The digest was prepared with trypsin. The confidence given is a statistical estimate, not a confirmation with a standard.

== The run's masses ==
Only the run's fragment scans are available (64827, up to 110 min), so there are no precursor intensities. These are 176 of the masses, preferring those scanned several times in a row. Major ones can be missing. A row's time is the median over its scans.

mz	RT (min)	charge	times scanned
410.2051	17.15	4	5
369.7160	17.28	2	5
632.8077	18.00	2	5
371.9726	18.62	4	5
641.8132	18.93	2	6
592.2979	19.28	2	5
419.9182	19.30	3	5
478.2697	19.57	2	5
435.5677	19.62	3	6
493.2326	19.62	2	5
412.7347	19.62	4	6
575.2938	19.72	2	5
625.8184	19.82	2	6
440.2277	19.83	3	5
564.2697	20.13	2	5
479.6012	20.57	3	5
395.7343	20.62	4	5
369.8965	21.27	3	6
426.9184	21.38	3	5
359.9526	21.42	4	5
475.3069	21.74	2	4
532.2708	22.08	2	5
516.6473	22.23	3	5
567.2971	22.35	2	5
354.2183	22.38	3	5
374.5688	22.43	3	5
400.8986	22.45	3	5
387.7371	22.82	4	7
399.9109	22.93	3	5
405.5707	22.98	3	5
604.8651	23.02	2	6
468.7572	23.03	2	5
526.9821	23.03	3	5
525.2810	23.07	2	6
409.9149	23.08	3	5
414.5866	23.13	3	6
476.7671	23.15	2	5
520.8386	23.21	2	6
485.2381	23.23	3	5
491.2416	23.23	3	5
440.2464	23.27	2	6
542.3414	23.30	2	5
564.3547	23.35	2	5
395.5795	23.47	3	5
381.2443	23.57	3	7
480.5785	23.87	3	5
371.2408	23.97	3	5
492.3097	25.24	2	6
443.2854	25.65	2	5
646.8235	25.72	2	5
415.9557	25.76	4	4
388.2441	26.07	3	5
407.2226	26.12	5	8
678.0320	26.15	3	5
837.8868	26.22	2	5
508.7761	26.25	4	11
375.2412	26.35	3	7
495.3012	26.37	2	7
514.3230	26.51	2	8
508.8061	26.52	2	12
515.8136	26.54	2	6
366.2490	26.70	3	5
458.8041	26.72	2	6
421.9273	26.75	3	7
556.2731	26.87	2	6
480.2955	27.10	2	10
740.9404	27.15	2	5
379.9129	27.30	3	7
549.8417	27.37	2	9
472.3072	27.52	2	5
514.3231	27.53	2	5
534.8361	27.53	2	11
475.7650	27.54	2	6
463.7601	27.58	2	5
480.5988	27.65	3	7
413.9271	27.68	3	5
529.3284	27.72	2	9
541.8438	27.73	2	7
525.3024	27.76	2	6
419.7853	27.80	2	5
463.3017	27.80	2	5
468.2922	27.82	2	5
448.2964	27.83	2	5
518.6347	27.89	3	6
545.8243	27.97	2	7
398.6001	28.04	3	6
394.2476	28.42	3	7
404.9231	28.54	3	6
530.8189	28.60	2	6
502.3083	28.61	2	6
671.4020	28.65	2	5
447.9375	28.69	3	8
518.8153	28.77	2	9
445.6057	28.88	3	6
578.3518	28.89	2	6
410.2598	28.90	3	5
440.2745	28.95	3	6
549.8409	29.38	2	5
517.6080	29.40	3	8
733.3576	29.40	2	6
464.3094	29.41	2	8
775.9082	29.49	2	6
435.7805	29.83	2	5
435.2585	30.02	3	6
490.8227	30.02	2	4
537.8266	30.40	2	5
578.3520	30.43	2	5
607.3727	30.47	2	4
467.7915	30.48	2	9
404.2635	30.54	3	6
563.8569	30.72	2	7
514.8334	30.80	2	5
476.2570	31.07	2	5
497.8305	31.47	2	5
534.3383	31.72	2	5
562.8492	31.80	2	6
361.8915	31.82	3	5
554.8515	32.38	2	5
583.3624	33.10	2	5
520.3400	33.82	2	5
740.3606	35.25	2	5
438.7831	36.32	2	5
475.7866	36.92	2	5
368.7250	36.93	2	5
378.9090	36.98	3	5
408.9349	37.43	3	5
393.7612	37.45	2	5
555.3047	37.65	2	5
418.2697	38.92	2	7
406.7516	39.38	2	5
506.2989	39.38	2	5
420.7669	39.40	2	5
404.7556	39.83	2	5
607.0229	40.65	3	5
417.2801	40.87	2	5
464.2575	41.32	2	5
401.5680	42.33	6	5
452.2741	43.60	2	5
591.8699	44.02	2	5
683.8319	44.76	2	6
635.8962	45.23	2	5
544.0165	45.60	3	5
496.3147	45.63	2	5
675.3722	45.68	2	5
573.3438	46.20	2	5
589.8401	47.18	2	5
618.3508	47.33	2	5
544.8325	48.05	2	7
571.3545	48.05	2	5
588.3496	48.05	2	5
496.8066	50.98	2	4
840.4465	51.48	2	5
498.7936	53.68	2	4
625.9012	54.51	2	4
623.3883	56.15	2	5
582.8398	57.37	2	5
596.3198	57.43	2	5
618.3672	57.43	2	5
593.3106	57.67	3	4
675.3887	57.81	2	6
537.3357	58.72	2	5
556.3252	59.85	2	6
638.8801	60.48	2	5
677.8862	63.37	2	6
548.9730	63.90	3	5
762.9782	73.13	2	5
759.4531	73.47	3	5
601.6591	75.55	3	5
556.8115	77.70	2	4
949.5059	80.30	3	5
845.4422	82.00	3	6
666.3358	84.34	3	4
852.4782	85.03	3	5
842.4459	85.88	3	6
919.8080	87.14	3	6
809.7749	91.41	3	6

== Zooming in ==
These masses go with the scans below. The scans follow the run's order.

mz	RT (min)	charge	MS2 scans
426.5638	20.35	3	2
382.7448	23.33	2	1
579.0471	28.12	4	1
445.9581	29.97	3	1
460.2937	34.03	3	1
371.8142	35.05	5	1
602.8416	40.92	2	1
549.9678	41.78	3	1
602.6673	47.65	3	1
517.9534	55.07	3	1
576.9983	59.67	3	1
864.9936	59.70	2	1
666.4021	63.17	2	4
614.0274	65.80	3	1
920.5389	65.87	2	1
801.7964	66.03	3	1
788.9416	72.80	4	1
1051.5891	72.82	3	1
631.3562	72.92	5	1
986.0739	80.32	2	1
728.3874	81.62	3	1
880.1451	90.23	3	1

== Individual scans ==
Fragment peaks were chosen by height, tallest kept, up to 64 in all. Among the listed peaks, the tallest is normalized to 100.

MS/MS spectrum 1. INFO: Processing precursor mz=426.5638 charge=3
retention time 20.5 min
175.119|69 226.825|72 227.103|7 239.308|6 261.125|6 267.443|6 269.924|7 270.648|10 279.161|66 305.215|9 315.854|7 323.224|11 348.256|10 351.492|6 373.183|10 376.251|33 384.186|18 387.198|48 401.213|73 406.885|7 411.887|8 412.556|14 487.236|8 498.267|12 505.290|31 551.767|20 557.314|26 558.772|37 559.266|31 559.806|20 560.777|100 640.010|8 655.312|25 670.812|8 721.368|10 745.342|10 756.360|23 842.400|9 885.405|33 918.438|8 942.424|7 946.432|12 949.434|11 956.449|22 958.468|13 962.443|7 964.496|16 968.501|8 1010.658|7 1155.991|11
Candidate: (tmtpro)-AETDRPER
Reliability: almost certain, 99%
Labelled peaks: y1+ at 175.119 | int(PE) at 227.103 | y4-NH3++ at 270.648 | y4++ at 279.161 | intact tag at 305.215 | a1+ at 348.256 | int(TDR) at 373.183 | b1+ at 376.251 | y3-NH3+ at 384.186 | y6++ at 387.198 | y3+ at 401.213 | b2+ at 505.290 | y4+ at 557.314 | y5-NH3+ at 655.312 | b4+ at 721.368 | y6-NH3+ at 756.360 | y7-NH3+ at 885.405

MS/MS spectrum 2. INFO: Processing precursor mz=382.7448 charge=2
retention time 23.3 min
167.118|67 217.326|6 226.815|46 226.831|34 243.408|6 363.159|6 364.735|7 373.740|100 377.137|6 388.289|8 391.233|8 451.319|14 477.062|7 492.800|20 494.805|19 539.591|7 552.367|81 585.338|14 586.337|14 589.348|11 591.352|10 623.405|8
Candidate: unassigned

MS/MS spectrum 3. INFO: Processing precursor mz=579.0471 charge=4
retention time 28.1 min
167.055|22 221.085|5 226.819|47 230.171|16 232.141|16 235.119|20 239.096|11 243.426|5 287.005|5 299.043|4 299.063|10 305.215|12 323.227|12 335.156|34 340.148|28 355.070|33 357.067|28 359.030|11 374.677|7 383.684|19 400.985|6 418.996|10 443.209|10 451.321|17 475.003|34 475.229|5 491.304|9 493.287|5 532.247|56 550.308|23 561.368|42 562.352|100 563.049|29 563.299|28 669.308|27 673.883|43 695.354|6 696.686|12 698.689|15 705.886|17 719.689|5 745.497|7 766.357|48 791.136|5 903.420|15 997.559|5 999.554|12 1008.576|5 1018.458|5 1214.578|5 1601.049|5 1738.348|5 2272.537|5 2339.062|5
Candidate: unassigned

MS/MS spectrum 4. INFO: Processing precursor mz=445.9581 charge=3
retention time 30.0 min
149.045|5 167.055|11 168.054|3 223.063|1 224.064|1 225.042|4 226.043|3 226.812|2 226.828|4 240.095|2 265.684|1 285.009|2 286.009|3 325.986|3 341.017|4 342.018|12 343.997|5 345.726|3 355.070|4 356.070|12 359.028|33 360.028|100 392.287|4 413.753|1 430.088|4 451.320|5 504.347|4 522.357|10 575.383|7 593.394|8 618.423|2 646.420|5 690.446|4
Candidate: K(tmtpro)AAAPAAK(tmtpro)
Reliability: highly likely, 90%
Alternative assignments: (tmtpro)-KAAAPAAK(tmtpro), less likely, 5%
Labelled peaks, taking the likeliest candidate: y4++ at 345.726 | y1+ at 451.320 | b2+ at 504.347 | y2+ at 522.357 | b3+ at 575.383 | y3+ at 593.394 | a4+ at 618.423 | b4+ at 646.420 | y4+ at 690.446

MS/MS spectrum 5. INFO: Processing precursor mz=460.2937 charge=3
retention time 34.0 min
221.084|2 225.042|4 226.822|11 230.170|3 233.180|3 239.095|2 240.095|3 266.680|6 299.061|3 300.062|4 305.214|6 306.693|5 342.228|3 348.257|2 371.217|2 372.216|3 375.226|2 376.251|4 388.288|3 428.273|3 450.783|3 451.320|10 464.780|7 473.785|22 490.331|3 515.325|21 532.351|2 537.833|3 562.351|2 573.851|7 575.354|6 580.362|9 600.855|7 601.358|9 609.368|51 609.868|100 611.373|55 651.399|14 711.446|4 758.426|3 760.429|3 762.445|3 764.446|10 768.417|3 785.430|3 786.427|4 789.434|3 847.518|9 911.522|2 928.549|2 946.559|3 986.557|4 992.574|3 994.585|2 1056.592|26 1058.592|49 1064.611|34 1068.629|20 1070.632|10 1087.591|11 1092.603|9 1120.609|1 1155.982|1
Candidate: (tmtpro)-ARPVAEK(tmtpro)
Reliability: almost certain, 98%
Labelled peaks: b2++ at 266.680 | intact tag at 305.214 | b3-NH3++ at 306.693 | a1+ at 348.257 | b1+ at 376.251 | y1+ at 451.320 | b6++ at 464.780 | b2-NH3+ at 515.325 | b2+ at 532.351 | y2-H2O+ at 562.351 | y2+ at 580.362 | y3+ at 651.399 | b4-NH3+ at 711.446 | y5+ at 847.518 | b6-NH3+ at 911.522 | b6+ at 928.549

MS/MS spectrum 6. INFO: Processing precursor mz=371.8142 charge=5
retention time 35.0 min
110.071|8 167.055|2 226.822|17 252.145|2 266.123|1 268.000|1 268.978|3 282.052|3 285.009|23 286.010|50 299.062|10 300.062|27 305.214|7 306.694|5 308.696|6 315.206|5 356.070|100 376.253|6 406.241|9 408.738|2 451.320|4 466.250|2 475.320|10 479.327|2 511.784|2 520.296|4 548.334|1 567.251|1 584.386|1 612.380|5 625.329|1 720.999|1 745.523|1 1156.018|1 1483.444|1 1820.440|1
Candidate: (tmtpro)-AFRHEESRSK(tmtpro)
Reliability: about even, 50%
Alternative assignments: something unlisted, about even, 50%
Labelled peaks: imm H at 110.071 | intact tag at 305.214 | b1+ at 376.253 | b4++ at 408.738 | y1+ at 451.320 | y6-NH3++ at 511.784 | y6++ at 520.296

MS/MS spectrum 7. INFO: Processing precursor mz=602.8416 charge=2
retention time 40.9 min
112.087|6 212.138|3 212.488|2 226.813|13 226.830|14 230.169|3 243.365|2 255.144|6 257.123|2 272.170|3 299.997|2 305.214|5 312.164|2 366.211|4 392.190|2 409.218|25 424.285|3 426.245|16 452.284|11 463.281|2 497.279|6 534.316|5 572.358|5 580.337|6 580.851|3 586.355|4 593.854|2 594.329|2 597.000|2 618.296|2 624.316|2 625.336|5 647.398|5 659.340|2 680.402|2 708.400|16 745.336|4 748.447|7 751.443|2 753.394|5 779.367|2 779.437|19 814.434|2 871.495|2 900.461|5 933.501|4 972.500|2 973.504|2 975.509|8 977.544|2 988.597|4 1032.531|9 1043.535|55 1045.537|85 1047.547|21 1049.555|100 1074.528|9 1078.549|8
Candidate: (tmtpro)-FQQAPGPR
Reliability: almost certain, 99%
Labelled peaks: imm R-NH3 at 112.087 | y2-NH3+ at 255.144 | y2+ at 272.170 | intact tag at 305.214 | y3-NH3+ at 312.164 | y4-NH3+ at 409.218 | a1+ at 424.285 | y4+ at 426.245 | b1+ at 452.284 | y5+ at 497.279 | b2+ at 580.337 | precursor-NH3++ at 594.329 | y6+ at 625.336 | a3+ at 680.402 | b3+ at 708.400 | a4+ at 751.443 | y7+ at 753.394 | b4+ at 779.437 | b6+ at 933.501

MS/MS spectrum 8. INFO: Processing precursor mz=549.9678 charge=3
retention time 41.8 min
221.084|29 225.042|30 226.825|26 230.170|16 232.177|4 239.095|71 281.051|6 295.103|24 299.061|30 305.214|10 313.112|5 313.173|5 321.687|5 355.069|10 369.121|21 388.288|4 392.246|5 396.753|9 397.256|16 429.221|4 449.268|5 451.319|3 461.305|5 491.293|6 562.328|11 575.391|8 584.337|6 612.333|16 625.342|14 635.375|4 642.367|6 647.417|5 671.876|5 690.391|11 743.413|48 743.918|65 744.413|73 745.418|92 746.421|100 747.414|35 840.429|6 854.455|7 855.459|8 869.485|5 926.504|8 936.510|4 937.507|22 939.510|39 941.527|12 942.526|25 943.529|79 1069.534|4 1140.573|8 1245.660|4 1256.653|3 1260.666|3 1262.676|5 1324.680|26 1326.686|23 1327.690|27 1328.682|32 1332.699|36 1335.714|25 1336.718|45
Candidate: (tmtpro)-WAQTNTPVRDR
Reliability: highly likely, 90%
Labelled peaks: intact tag at 305.214 | y5-NH3++ at 313.173 | y5++ at 321.687 | y3-NH3+ at 429.221 | b1+ at 491.293 | b2+ at 562.328 | y5-NH3+ at 625.342 | y5+ at 642.367 | b3+ at 690.391 | y6+ at 743.413 | y7-NH3+ at 840.429 | y9-NH3+ at 1069.534 | y10-NH3+ at 1140.573

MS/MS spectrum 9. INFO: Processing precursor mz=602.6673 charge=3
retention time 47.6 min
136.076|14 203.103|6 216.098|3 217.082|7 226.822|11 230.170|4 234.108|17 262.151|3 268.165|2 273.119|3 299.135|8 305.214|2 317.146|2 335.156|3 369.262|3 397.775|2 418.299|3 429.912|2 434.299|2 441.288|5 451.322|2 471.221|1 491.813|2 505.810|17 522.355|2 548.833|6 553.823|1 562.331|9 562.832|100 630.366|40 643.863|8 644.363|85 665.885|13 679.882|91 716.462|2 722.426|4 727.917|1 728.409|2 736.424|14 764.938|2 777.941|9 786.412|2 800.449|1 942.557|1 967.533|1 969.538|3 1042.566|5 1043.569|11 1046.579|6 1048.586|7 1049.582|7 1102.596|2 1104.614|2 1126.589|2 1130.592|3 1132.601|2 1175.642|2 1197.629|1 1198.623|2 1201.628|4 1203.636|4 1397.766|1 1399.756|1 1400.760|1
Candidate: (tmtpro)-K(tmtpro)GSENYALTTN
Reliability: almost certain, 99%
Labelled peaks: imm Y at 136.076 | int(TT) at 203.103 | y2-H2O+ at 216.098 | y2-NH3+ at 217.082 | y2+ at 234.108 | intact tag at 305.214 | y3-H2O+ at 317.146 | y3+ at 335.156 | b1++ at 369.262 | b2++ at 397.775 | b3++ at 441.288 | b4++ at 505.810 | b5-H2O++ at 553.823 | b5++ at 562.832 | b6++ at 644.363 | b7++ at 679.882 | b8-NH3++ at 727.917 | b8++ at 736.424 | b9-H2O++ at 777.941

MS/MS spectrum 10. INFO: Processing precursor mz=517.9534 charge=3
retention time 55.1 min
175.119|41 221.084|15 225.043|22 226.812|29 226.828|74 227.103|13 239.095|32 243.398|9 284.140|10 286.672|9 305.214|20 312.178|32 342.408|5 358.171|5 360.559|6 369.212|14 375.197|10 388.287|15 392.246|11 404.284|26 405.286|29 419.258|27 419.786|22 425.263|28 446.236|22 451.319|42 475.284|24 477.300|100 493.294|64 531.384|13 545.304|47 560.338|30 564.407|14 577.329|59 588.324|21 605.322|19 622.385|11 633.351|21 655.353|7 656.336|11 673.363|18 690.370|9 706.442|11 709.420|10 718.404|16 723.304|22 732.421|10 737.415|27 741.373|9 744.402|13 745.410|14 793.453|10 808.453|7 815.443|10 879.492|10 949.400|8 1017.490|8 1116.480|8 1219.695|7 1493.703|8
Candidate: (tmtpro)-STPFAAQVAAER
Reliability: almost certain, 99%
Labelled peaks: y1+ at 175.119 | intact tag at 305.214 | y3-NH3+ at 358.171 | y3+ at 375.197 | b1+ at 392.246 | y4+ at 446.236 | b2-H2O+ at 475.284 | b2+ at 493.294 | y5+ at 545.304 | y6-H2O+ at 655.353 | y6-NH3+ at 656.336 | y6+ at 673.363 | a4+ at 709.420 | b4+ at 737.415 | y7+ at 744.402 | b5+ at 808.453 | y8+ at 815.443 | b6+ at 879.492

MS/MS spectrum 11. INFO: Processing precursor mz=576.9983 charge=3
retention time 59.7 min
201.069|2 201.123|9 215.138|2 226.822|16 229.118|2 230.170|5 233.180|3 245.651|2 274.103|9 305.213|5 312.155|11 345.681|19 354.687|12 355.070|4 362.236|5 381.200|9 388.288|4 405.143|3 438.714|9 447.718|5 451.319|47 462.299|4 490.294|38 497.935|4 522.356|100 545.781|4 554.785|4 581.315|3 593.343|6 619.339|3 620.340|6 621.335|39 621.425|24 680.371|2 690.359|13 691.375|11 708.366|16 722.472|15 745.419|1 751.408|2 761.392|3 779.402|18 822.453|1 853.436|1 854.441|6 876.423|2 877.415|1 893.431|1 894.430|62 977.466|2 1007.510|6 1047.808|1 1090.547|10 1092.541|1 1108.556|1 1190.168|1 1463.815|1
Candidate: (tmtpro)-GQMSADLTVAK(tmtpro)
Reliability: almost certain, 99%
Labelled peaks: int(TV) at 201.123 | int(LT) at 215.138 | int(DL) at 229.118 | int(SAD) at 274.103 | intact tag at 305.213 | b1+ at 362.236 | int(MSAD) at 405.143 | y1+ at 451.319 | a2+ at 462.299 | b2+ at 490.294 | y2+ at 522.356 | a3+ at 593.343 | b3+ at 621.335 | y3+ at 621.425 | a4+ at 680.371 | b4-H2O+ at 690.359 | b4+ at 708.366 | y4+ at 722.472 | a5+ at 751.408 | b5-H2O+ at 761.392 | b5+ at 779.402 | b6-H2O+ at 876.423 | b6+ at 894.430 | b7+ at 1007.510 | b8-H2O+ at 1090.547 | b8+ at 1108.556

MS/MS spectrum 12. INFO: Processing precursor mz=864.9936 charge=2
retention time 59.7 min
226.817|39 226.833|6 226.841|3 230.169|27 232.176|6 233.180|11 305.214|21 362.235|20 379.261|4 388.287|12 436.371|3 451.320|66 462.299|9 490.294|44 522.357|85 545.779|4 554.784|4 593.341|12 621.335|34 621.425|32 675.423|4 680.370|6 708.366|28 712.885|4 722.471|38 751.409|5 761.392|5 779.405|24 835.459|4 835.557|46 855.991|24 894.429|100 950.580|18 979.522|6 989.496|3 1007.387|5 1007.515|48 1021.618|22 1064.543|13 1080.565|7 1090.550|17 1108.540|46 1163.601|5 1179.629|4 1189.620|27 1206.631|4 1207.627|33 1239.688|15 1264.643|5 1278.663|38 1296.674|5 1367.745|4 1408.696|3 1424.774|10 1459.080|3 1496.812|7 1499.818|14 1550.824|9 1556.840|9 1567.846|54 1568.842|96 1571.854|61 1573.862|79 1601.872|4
Same neutral mass as scan 11, in a different charge state and at about the same time. Shared peaks include scan 11's b4+, b5+, b6+, b7+, y1+, y2+, y3+ and y4+.
Candidate: (tmtpro)-GQMSADLTVAK(tmtpro)
Reliability: almost certain, 99%
Labelled peaks: intact tag at 305.214 | b1+ at 362.235 | y1+ at 451.320 | a2+ at 462.299 | b2+ at 490.294 | y2+ at 522.357 | a3+ at 593.341 | b3+ at 621.335 | y3+ at 621.425 | a4+ at 680.370 | b4+ at 708.366 | y4+ at 722.471 | a5+ at 751.409 | b5-H2O+ at 761.392 | b5+ at 779.405 | y5+ at 835.557 | precursor-H2O++ at 855.991 | b6+ at 894.429 | y6+ at 950.580 | a7+ at 979.522 | b7-H2O+ at 989.496 | b7+ at 1007.515 | y7+ at 1021.618 | b8-H2O+ at 1090.550 | a9+ at 1179.629 | b9-H2O+ at 1189.620 | b9+ at 1207.627 | y9+ at 1239.688 | b10+ at 1278.663 | y10+ at 1367.745

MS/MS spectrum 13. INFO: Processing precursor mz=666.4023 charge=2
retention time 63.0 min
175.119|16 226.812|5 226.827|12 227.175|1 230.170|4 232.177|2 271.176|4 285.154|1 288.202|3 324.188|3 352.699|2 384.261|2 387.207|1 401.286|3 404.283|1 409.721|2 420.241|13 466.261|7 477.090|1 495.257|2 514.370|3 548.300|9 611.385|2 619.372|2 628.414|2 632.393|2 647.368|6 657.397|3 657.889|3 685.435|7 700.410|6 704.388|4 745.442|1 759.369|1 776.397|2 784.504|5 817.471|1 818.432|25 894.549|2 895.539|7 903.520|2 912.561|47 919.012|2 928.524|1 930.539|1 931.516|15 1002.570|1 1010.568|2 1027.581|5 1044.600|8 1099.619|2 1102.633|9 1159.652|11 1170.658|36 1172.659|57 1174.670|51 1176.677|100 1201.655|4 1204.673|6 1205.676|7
Candidate: (tmtpro)-DQVGNILIR
Reliability: almost certain, 99%
Labelled peaks: y1+ at 175.119 | y2-NH3+ at 271.176 | int(QVG) at 285.154 | y2+ at 288.202 | y3-NH3+ at 384.261 | y3+ at 401.286 | b1+ at 420.241 | y4+ at 514.370 | b2+ at 548.300 | y5-NH3+ at 611.385 | a3+ at 619.372 | y5+ at 628.414 | b3+ at 647.368 | precursor-H2O++ at 657.397 | precursor-NH3++ at 657.889 | y6+ at 685.435 | b4+ at 704.388 | y7+ at 784.504 | b5+ at 818.432 | y8-NH3+ at 895.539 | a6+ at 903.520 | y8+ at 912.561 | b6+ at 931.516 | b7-NH3+ at 1027.581 | b7+ at 1044.600
Likely interfering peptide: (tmtpro)-VIDGQINLR (2+, m/z 666.40): b3+ at 632.393 | y6+ at 700.410 | b5+ at 817.471 | y8+ at 928.524

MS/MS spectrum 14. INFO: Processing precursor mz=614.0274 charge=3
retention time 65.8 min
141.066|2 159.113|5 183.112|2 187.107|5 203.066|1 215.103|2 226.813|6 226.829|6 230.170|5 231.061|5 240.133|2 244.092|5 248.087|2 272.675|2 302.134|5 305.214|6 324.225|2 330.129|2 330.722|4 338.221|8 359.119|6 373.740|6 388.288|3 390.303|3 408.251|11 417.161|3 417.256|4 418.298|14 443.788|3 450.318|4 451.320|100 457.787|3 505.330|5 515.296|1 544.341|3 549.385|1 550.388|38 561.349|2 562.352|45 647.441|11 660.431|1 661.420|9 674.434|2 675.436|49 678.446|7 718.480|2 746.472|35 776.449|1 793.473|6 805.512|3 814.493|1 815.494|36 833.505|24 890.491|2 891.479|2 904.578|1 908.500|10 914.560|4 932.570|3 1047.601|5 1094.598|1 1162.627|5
Candidate: (tmtpro)-ISGIASVDDQVK(tmtpro)
Reliability: almost certain, 99%
Labelled peaks: int(SV-CO) at 159.113 | int(SV) at 187.107 | int(DD-CO) at 203.066 | int(VD) at 215.103 | int(DD) at 231.061 | int(DQ) at 244.092 | int(SVD) at 302.134 | intact tag at 305.214 | int(VDD) at 330.129 | int(DDQ) at 359.119 | a1+ at 390.303 | int(SVDD) at 417.161 | b1+ at 418.298 | y1+ at 451.320 | b2+ at 505.330 | b3-H2O+ at 544.341 | y2+ at 550.388 | b3+ at 562.352 | a4+ at 647.441 | y3-NH3+ at 661.420 | b4+ at 675.436 | y3+ at 678.446 | a5+ at 718.480 | b5+ at 746.472 | y4-NH3+ at 776.449 | y4+ at 793.473 | a6+ at 805.512 | b6-H2O+ at 815.494 | b6+ at 833.505 | y5-H2O+ at 890.491 | y5-NH3+ at 891.479 | a7+ at 904.578 | y5+ at 908.500 | b7-H2O+ at 914.560 | b7+ at 932.570 | b8+ at 1047.601 | y7+ at 1094.598 | b9+ at 1162.627

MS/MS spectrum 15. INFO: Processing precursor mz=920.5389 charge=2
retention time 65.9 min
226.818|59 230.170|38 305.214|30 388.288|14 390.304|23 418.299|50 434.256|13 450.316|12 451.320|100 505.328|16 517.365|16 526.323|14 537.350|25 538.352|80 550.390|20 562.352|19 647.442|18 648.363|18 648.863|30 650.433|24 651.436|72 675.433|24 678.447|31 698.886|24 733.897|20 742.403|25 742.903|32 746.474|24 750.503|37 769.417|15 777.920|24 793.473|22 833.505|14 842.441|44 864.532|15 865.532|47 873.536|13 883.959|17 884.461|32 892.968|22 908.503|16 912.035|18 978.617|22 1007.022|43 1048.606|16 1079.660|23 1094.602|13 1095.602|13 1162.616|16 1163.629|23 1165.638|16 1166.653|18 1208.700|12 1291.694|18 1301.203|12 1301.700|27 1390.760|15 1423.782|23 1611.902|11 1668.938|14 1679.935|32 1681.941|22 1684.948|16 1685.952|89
Same neutral mass as scan 14, in a different charge state and at about the same time. Recurring here: scan 14's b5+, b6+, y1+, y2+, y3+, y4+, y5+ and y7+.
Candidate: (tmtpro)-ISGIASVDDQVK(tmtpro)
Reliability: almost certain, 99%
Labelled peaks: intact tag at 305.214 | a1+ at 390.304 | b1+ at 418.299 | y1+ at 451.320 | b2+ at 505.328 | y2+ at 550.390 | b3+ at 562.352 | a4+ at 647.442 | b4+ at 675.433 | y3+ at 678.447 | b5+ at 746.474 | y4+ at 793.473 | b6+ at 833.505 | y5+ at 908.503 | y7+ at 1094.602 | y7+ isotope at 1095.602 | y8+ at 1165.638

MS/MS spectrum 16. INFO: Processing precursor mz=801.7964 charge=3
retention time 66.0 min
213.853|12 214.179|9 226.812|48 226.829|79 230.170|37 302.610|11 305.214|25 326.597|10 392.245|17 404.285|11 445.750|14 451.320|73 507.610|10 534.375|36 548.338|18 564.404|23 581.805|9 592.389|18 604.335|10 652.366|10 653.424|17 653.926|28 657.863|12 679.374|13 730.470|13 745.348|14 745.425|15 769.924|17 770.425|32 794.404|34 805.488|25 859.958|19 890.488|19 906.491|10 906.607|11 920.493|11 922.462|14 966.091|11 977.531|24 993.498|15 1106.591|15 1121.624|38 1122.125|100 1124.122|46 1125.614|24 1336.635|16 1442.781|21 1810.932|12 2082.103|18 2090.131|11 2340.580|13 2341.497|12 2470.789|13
Candidate: (tmtpro)-SGVMDGAALDDAK(tmtpro)IK(tmtpro)
Reliability: almost certain, 99%
Labelled peaks: intact tag at 305.214 | b1+ at 392.245 | y1+ at 451.320 | y4++ at 534.375 | b3+ at 548.338 | y2+ at 564.404 | b4+ at 679.374 | b5+ at 794.404 | y10++ at 805.488 | b13++ at 920.493 | b7+ at 922.462 | b8+ at 993.498 | b9+ at 1106.591 | b11+ at 1336.635

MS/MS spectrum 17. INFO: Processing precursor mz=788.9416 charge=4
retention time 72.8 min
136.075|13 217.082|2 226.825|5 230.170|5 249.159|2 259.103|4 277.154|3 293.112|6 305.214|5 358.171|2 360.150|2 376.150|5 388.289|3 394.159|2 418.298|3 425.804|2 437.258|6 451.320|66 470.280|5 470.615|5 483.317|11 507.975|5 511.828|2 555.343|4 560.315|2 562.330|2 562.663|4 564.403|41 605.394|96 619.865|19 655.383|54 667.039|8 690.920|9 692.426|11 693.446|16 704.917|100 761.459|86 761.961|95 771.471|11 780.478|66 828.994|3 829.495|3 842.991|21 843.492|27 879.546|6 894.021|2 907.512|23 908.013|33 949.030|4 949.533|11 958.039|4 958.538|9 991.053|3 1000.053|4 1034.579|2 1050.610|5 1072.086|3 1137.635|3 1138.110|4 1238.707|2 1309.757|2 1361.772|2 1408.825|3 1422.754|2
Candidate: (tmtpro)-LK(tmtpro)DGSEAVLYETTSGNVSEIK(tmtpro)
Reliability: almost certain, 99%
Labelled peaks: imm Y at 136.075 | int(SE) at 217.082 | int(LY-CO) at 249.159 | int(SGN) at 259.103 | int(LY) at 277.154 | int(YE) at 293.112 | intact tag at 305.214 | int(SGNV) at 358.171 | int(TSGN) at 360.150 | int(YET-H2O) at 376.150 | int(YET) at 394.159 | b1+ at 418.298 | b2++ at 425.804 | y1+ at 451.320 | b3++ at 483.317 | b4++ at 511.828 | b5++ at 555.343 | y8-H2O++ at 560.315 | y2+ at 564.403 | b6++ at 619.865 | b7++ at 655.383 | y3+ at 693.446 | b8++ at 704.917 | b9++ at 761.459 | b9++ isotope at 761.961 | y4+ at 780.478 | b10++ at 842.991 | b10++ isotope at 843.492 | y5+ at 879.546 | b11++ at 907.512 | b11++ isotope at 908.013 | b12-H2O++ at 949.030 | b12++ at 958.039 | b12++ isotope at 958.538 | b13-NH3++ at 1000.053 | y7+ at 1050.610 | y8+ at 1137.635 | b7+ at 1309.757 | b8+ at 1408.825

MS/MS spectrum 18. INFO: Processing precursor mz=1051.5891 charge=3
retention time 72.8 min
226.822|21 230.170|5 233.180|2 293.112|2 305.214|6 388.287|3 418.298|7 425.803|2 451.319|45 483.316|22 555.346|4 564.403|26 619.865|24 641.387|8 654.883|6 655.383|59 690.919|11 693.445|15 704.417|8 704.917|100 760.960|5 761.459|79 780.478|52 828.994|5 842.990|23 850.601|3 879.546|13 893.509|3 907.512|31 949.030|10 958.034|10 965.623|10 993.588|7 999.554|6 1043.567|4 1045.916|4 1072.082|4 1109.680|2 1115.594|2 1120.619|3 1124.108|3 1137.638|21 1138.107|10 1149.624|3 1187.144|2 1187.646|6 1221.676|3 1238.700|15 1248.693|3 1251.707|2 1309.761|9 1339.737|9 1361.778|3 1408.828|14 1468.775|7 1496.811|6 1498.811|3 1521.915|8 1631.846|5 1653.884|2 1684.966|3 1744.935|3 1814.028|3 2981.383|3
The same neutral mass as scan 17, at another charge and at about the same time. Recurring here: that scan's b11++, b12++, y1+, y2+, y3+, y4+, y5+ and y8+.
Candidate: (tmtpro)-LK(tmtpro)DGSEAVLYETTSGNVSEIK(tmtpro)
Reliability: almost certain, 99%
Labelled peaks: int(YE) at 293.112 | intact tag at 305.214 | b1+ at 418.298 | b2++ at 425.803 | y1+ at 451.319 | b3++ at 483.316 | b5++ at 555.346 | y2+ at 564.403 | b6++ at 619.865 | b7++ at 655.383 | y3+ at 693.445 | b8++ at 704.917 | b9++ at 761.459 | y4+ at 780.478 | b10++ at 842.990 | b2+ at 850.601 | y5+ at 879.546 | b11++ at 907.512 | b12-H2O++ at 949.030 | b12++ at 958.034 | b3+ at 965.623 | y6+ at 993.588 | b13-H2O++ at 999.554 | b14-NH3++ at 1043.567 | precursor-NH3+++ at 1045.916 | b15-NH3++ at 1072.082 | b5+ at 1109.680 | y8-NH3+ at 1120.619 | y8+ at 1137.638 | b17++ at 1187.144 | b17++ isotope at 1187.646 | b7+ at 1309.761 | y10+ at 1339.737 | b8+ at 1408.828 | y11+ at 1468.775 | b9+ at 1521.915 | y12+ at 1631.846 | b10+ at 1684.966 | y13+ at 1744.935 | b11+ at 1814.028

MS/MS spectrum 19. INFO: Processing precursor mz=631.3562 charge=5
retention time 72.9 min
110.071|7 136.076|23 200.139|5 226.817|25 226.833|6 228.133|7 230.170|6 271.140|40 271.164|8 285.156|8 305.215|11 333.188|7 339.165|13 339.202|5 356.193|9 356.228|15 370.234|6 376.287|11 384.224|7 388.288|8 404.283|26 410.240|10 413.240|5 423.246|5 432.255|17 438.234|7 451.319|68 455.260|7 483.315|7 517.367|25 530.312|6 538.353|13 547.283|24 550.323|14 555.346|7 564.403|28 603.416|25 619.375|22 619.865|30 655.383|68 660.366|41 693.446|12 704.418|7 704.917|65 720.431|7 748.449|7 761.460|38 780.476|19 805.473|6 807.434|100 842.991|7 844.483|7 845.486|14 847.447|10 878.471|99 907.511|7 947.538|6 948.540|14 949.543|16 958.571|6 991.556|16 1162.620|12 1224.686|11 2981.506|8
The same neutral mass as scan 18, in a different charge state and at about the same time. Shared peaks include scan 18's b8++, b9++, b10++, b11++, y1+, y2+, y3+ and y4+.
Candidate: (tmtpro)-LK(tmtpro)DGSEAVLYETTSGNVSEIK(tmtpro)
Reliability: almost certain, 99%
Labelled peaks: imm Y at 136.076 | int(GNV) at 271.140 | intact tag at 305.215 | int(EAVL) at 413.240 | y1+ at 451.319 | b3++ at 483.315 | b5++ at 555.346 | y2+ at 564.403 | b6++ at 619.865 | b7++ at 655.383 | y3+ at 693.446 | b8++ at 704.917 | b9++ at 761.460 | y4+ at 780.476 | b10++ at 842.991 | b11++ at 907.511

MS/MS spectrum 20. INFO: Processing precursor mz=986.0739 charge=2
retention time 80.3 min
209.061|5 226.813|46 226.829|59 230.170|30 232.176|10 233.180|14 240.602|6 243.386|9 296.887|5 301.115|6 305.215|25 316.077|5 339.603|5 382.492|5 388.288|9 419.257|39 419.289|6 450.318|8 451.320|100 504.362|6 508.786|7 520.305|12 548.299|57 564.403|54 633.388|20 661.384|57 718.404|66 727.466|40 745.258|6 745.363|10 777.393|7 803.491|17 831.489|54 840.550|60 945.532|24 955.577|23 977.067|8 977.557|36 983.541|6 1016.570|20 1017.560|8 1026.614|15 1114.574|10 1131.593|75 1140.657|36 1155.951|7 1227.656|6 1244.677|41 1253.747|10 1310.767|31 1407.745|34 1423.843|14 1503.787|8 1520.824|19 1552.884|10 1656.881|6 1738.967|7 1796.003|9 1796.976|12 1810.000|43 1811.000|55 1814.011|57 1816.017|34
Candidate: (tmtpro)-NELGINADLYLK(tmtpro)
Reliability: almost certain, 99%
Labelled peaks: int(NAD) at 301.115 | intact tag at 305.215 | b1+ at 419.257 | y1+ at 451.320 | a2+ at 520.305 | b2+ at 548.299 | y2+ at 564.403 | a3+ at 633.388 | b3+ at 661.384 | b4+ at 718.404 | y3+ at 727.466 | a5+ at 803.491 | b5+ at 831.489 | y4+ at 840.550 | b6+ at 945.532 | y5+ at 955.577 | precursor-H2O++ at 977.067 | precursor-NH3++ at 977.557 | b7+ at 1016.570 | y6+ at 1026.614 | b8-NH3+ at 1114.574 | b8+ at 1131.593 | y7+ at 1140.657 | b9-NH3+ at 1227.656 | b9+ at 1244.677 | y8+ at 1253.747 | y9+ at 1310.767 | b10+ at 1407.745 | y10+ at 1423.843 | b11-NH3+ at 1503.787 | b11+ at 1520.824 | y11+ at 1552.884

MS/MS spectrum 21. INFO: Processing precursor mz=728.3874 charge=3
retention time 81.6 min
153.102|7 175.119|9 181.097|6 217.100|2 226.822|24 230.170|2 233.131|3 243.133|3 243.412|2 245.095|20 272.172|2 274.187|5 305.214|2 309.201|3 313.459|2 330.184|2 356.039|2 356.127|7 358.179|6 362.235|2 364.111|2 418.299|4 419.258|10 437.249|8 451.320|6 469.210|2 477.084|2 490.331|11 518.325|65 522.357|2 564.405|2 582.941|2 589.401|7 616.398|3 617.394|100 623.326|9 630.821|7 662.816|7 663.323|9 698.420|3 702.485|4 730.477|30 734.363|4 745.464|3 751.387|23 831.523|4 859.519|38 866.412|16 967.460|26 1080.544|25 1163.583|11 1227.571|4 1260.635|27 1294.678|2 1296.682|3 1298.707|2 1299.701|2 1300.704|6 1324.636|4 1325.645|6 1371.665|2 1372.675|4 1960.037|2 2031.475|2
Candidate: (tmtpro)-GGVVIEPM(ox)LTDQWYVR
Reliability: almost certain, 99%
Labelled peaks: y1+ at 175.119 | int(PM(ox)-CO) at 217.100 | int(IE) at 243.133 | int(PM(ox)) at 245.095 | y2+ at 274.187 | intact tag at 305.214 | int(PM(ox)L) at 358.179 | b1+ at 362.235 | b2+ at 419.258 | y3+ at 437.249 | a3+ at 490.331 | b3+ at 518.325 | a4+ at 589.401 | b4+ at 617.394 | y4+ at 623.326 | y10-CH4SO++ at 630.821 | y10++ at 662.816 | y10++ isotope at 663.323 | a5+ at 702.485 | b5+ at 730.477 | y5-NH3+ at 734.363 | y5+ at 751.387 | a6+ at 831.523 | b6+ at 859.519 | y6+ at 866.412 | y7+ at 967.460 | y8+ at 1080.544 | y9-CH4SO+ at 1163.583 | y9+ at 1227.571 | y10-CH4SO+ at 1260.635 | y10+ at 1324.636 | y10+ isotope at 1325.645

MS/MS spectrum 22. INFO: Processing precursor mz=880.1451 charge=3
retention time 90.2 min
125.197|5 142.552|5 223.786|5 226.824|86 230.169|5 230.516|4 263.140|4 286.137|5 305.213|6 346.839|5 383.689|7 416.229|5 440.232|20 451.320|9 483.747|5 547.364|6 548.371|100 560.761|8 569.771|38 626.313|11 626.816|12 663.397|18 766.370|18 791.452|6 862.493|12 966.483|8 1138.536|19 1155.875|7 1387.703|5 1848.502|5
Candidate: (tmtpro)-M(ox)ADQISDGILDAILAQDPK(tmtpro)
Reliability: highly likely, 90%
Labelled peaks: int(DGI) at 286.137 | intact tag at 305.213 | y1+ at 451.320 | y2+ at 548.371 | y3+ at 663.397 | b4+ at 766.370 | y4+ at 791.452 | y5+ at 862.493 | b6+ at 966.483 | b8+ at 1138.536

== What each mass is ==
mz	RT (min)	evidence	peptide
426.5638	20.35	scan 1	(tmtpro)-AETDRPER
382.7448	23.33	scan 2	no label
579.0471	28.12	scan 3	no label
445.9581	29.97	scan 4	K(tmtpro)AAAPAAK(tmtpro) (site uncertain)
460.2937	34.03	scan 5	(tmtpro)-ARPVAEK(tmtpro)
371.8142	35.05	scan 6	(tmtpro)-AFRHEESRSK(tmtpro) (uncertain)
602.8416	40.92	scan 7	(tmtpro)-FQQAPGPR
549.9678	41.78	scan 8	(tmtpro)-WAQTNTPVRDR
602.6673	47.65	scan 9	(tmtpro)-K(tmtpro)GSENYALTTN
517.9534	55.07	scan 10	(tmtpro)-STPFAAQVAAER
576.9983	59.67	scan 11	(tmtpro)-GQMSADLTVAK(tmtpro)
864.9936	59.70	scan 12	(tmtpro)-GQMSADLTVAK(tmtpro)
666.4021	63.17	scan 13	(tmtpro)-DQVGNILIR
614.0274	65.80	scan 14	(tmtpro)-ISGIASVDDQVK(tmtpro)
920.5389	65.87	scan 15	(tmtpro)-ISGIASVDDQVK(tmtpro)
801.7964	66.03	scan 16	(tmtpro)-SGVMDGAALDDAK(tmtpro)IK(tmtpro)
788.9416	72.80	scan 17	(tmtpro)-LK(tmtpro)DGSEAVLYETTSGNVSEIK(tmtpro)
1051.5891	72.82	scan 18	(tmtpro)-LK(tmtpro)DGSEAVLYETTSGNVSEIK(tmtpro)
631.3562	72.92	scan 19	(tmtpro)-LK(tmtpro)DGSEAVLYETTSGNVSEIK(tmtpro)
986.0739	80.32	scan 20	(tmtpro)-NELGINADLYLK(tmtpro)
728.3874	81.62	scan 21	(tmtpro)-GGVVIEPM(ox)LTDQWYVR
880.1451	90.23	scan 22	(tmtpro)-M(ox)ADQISDGILDAILAQDPK(tmtpro)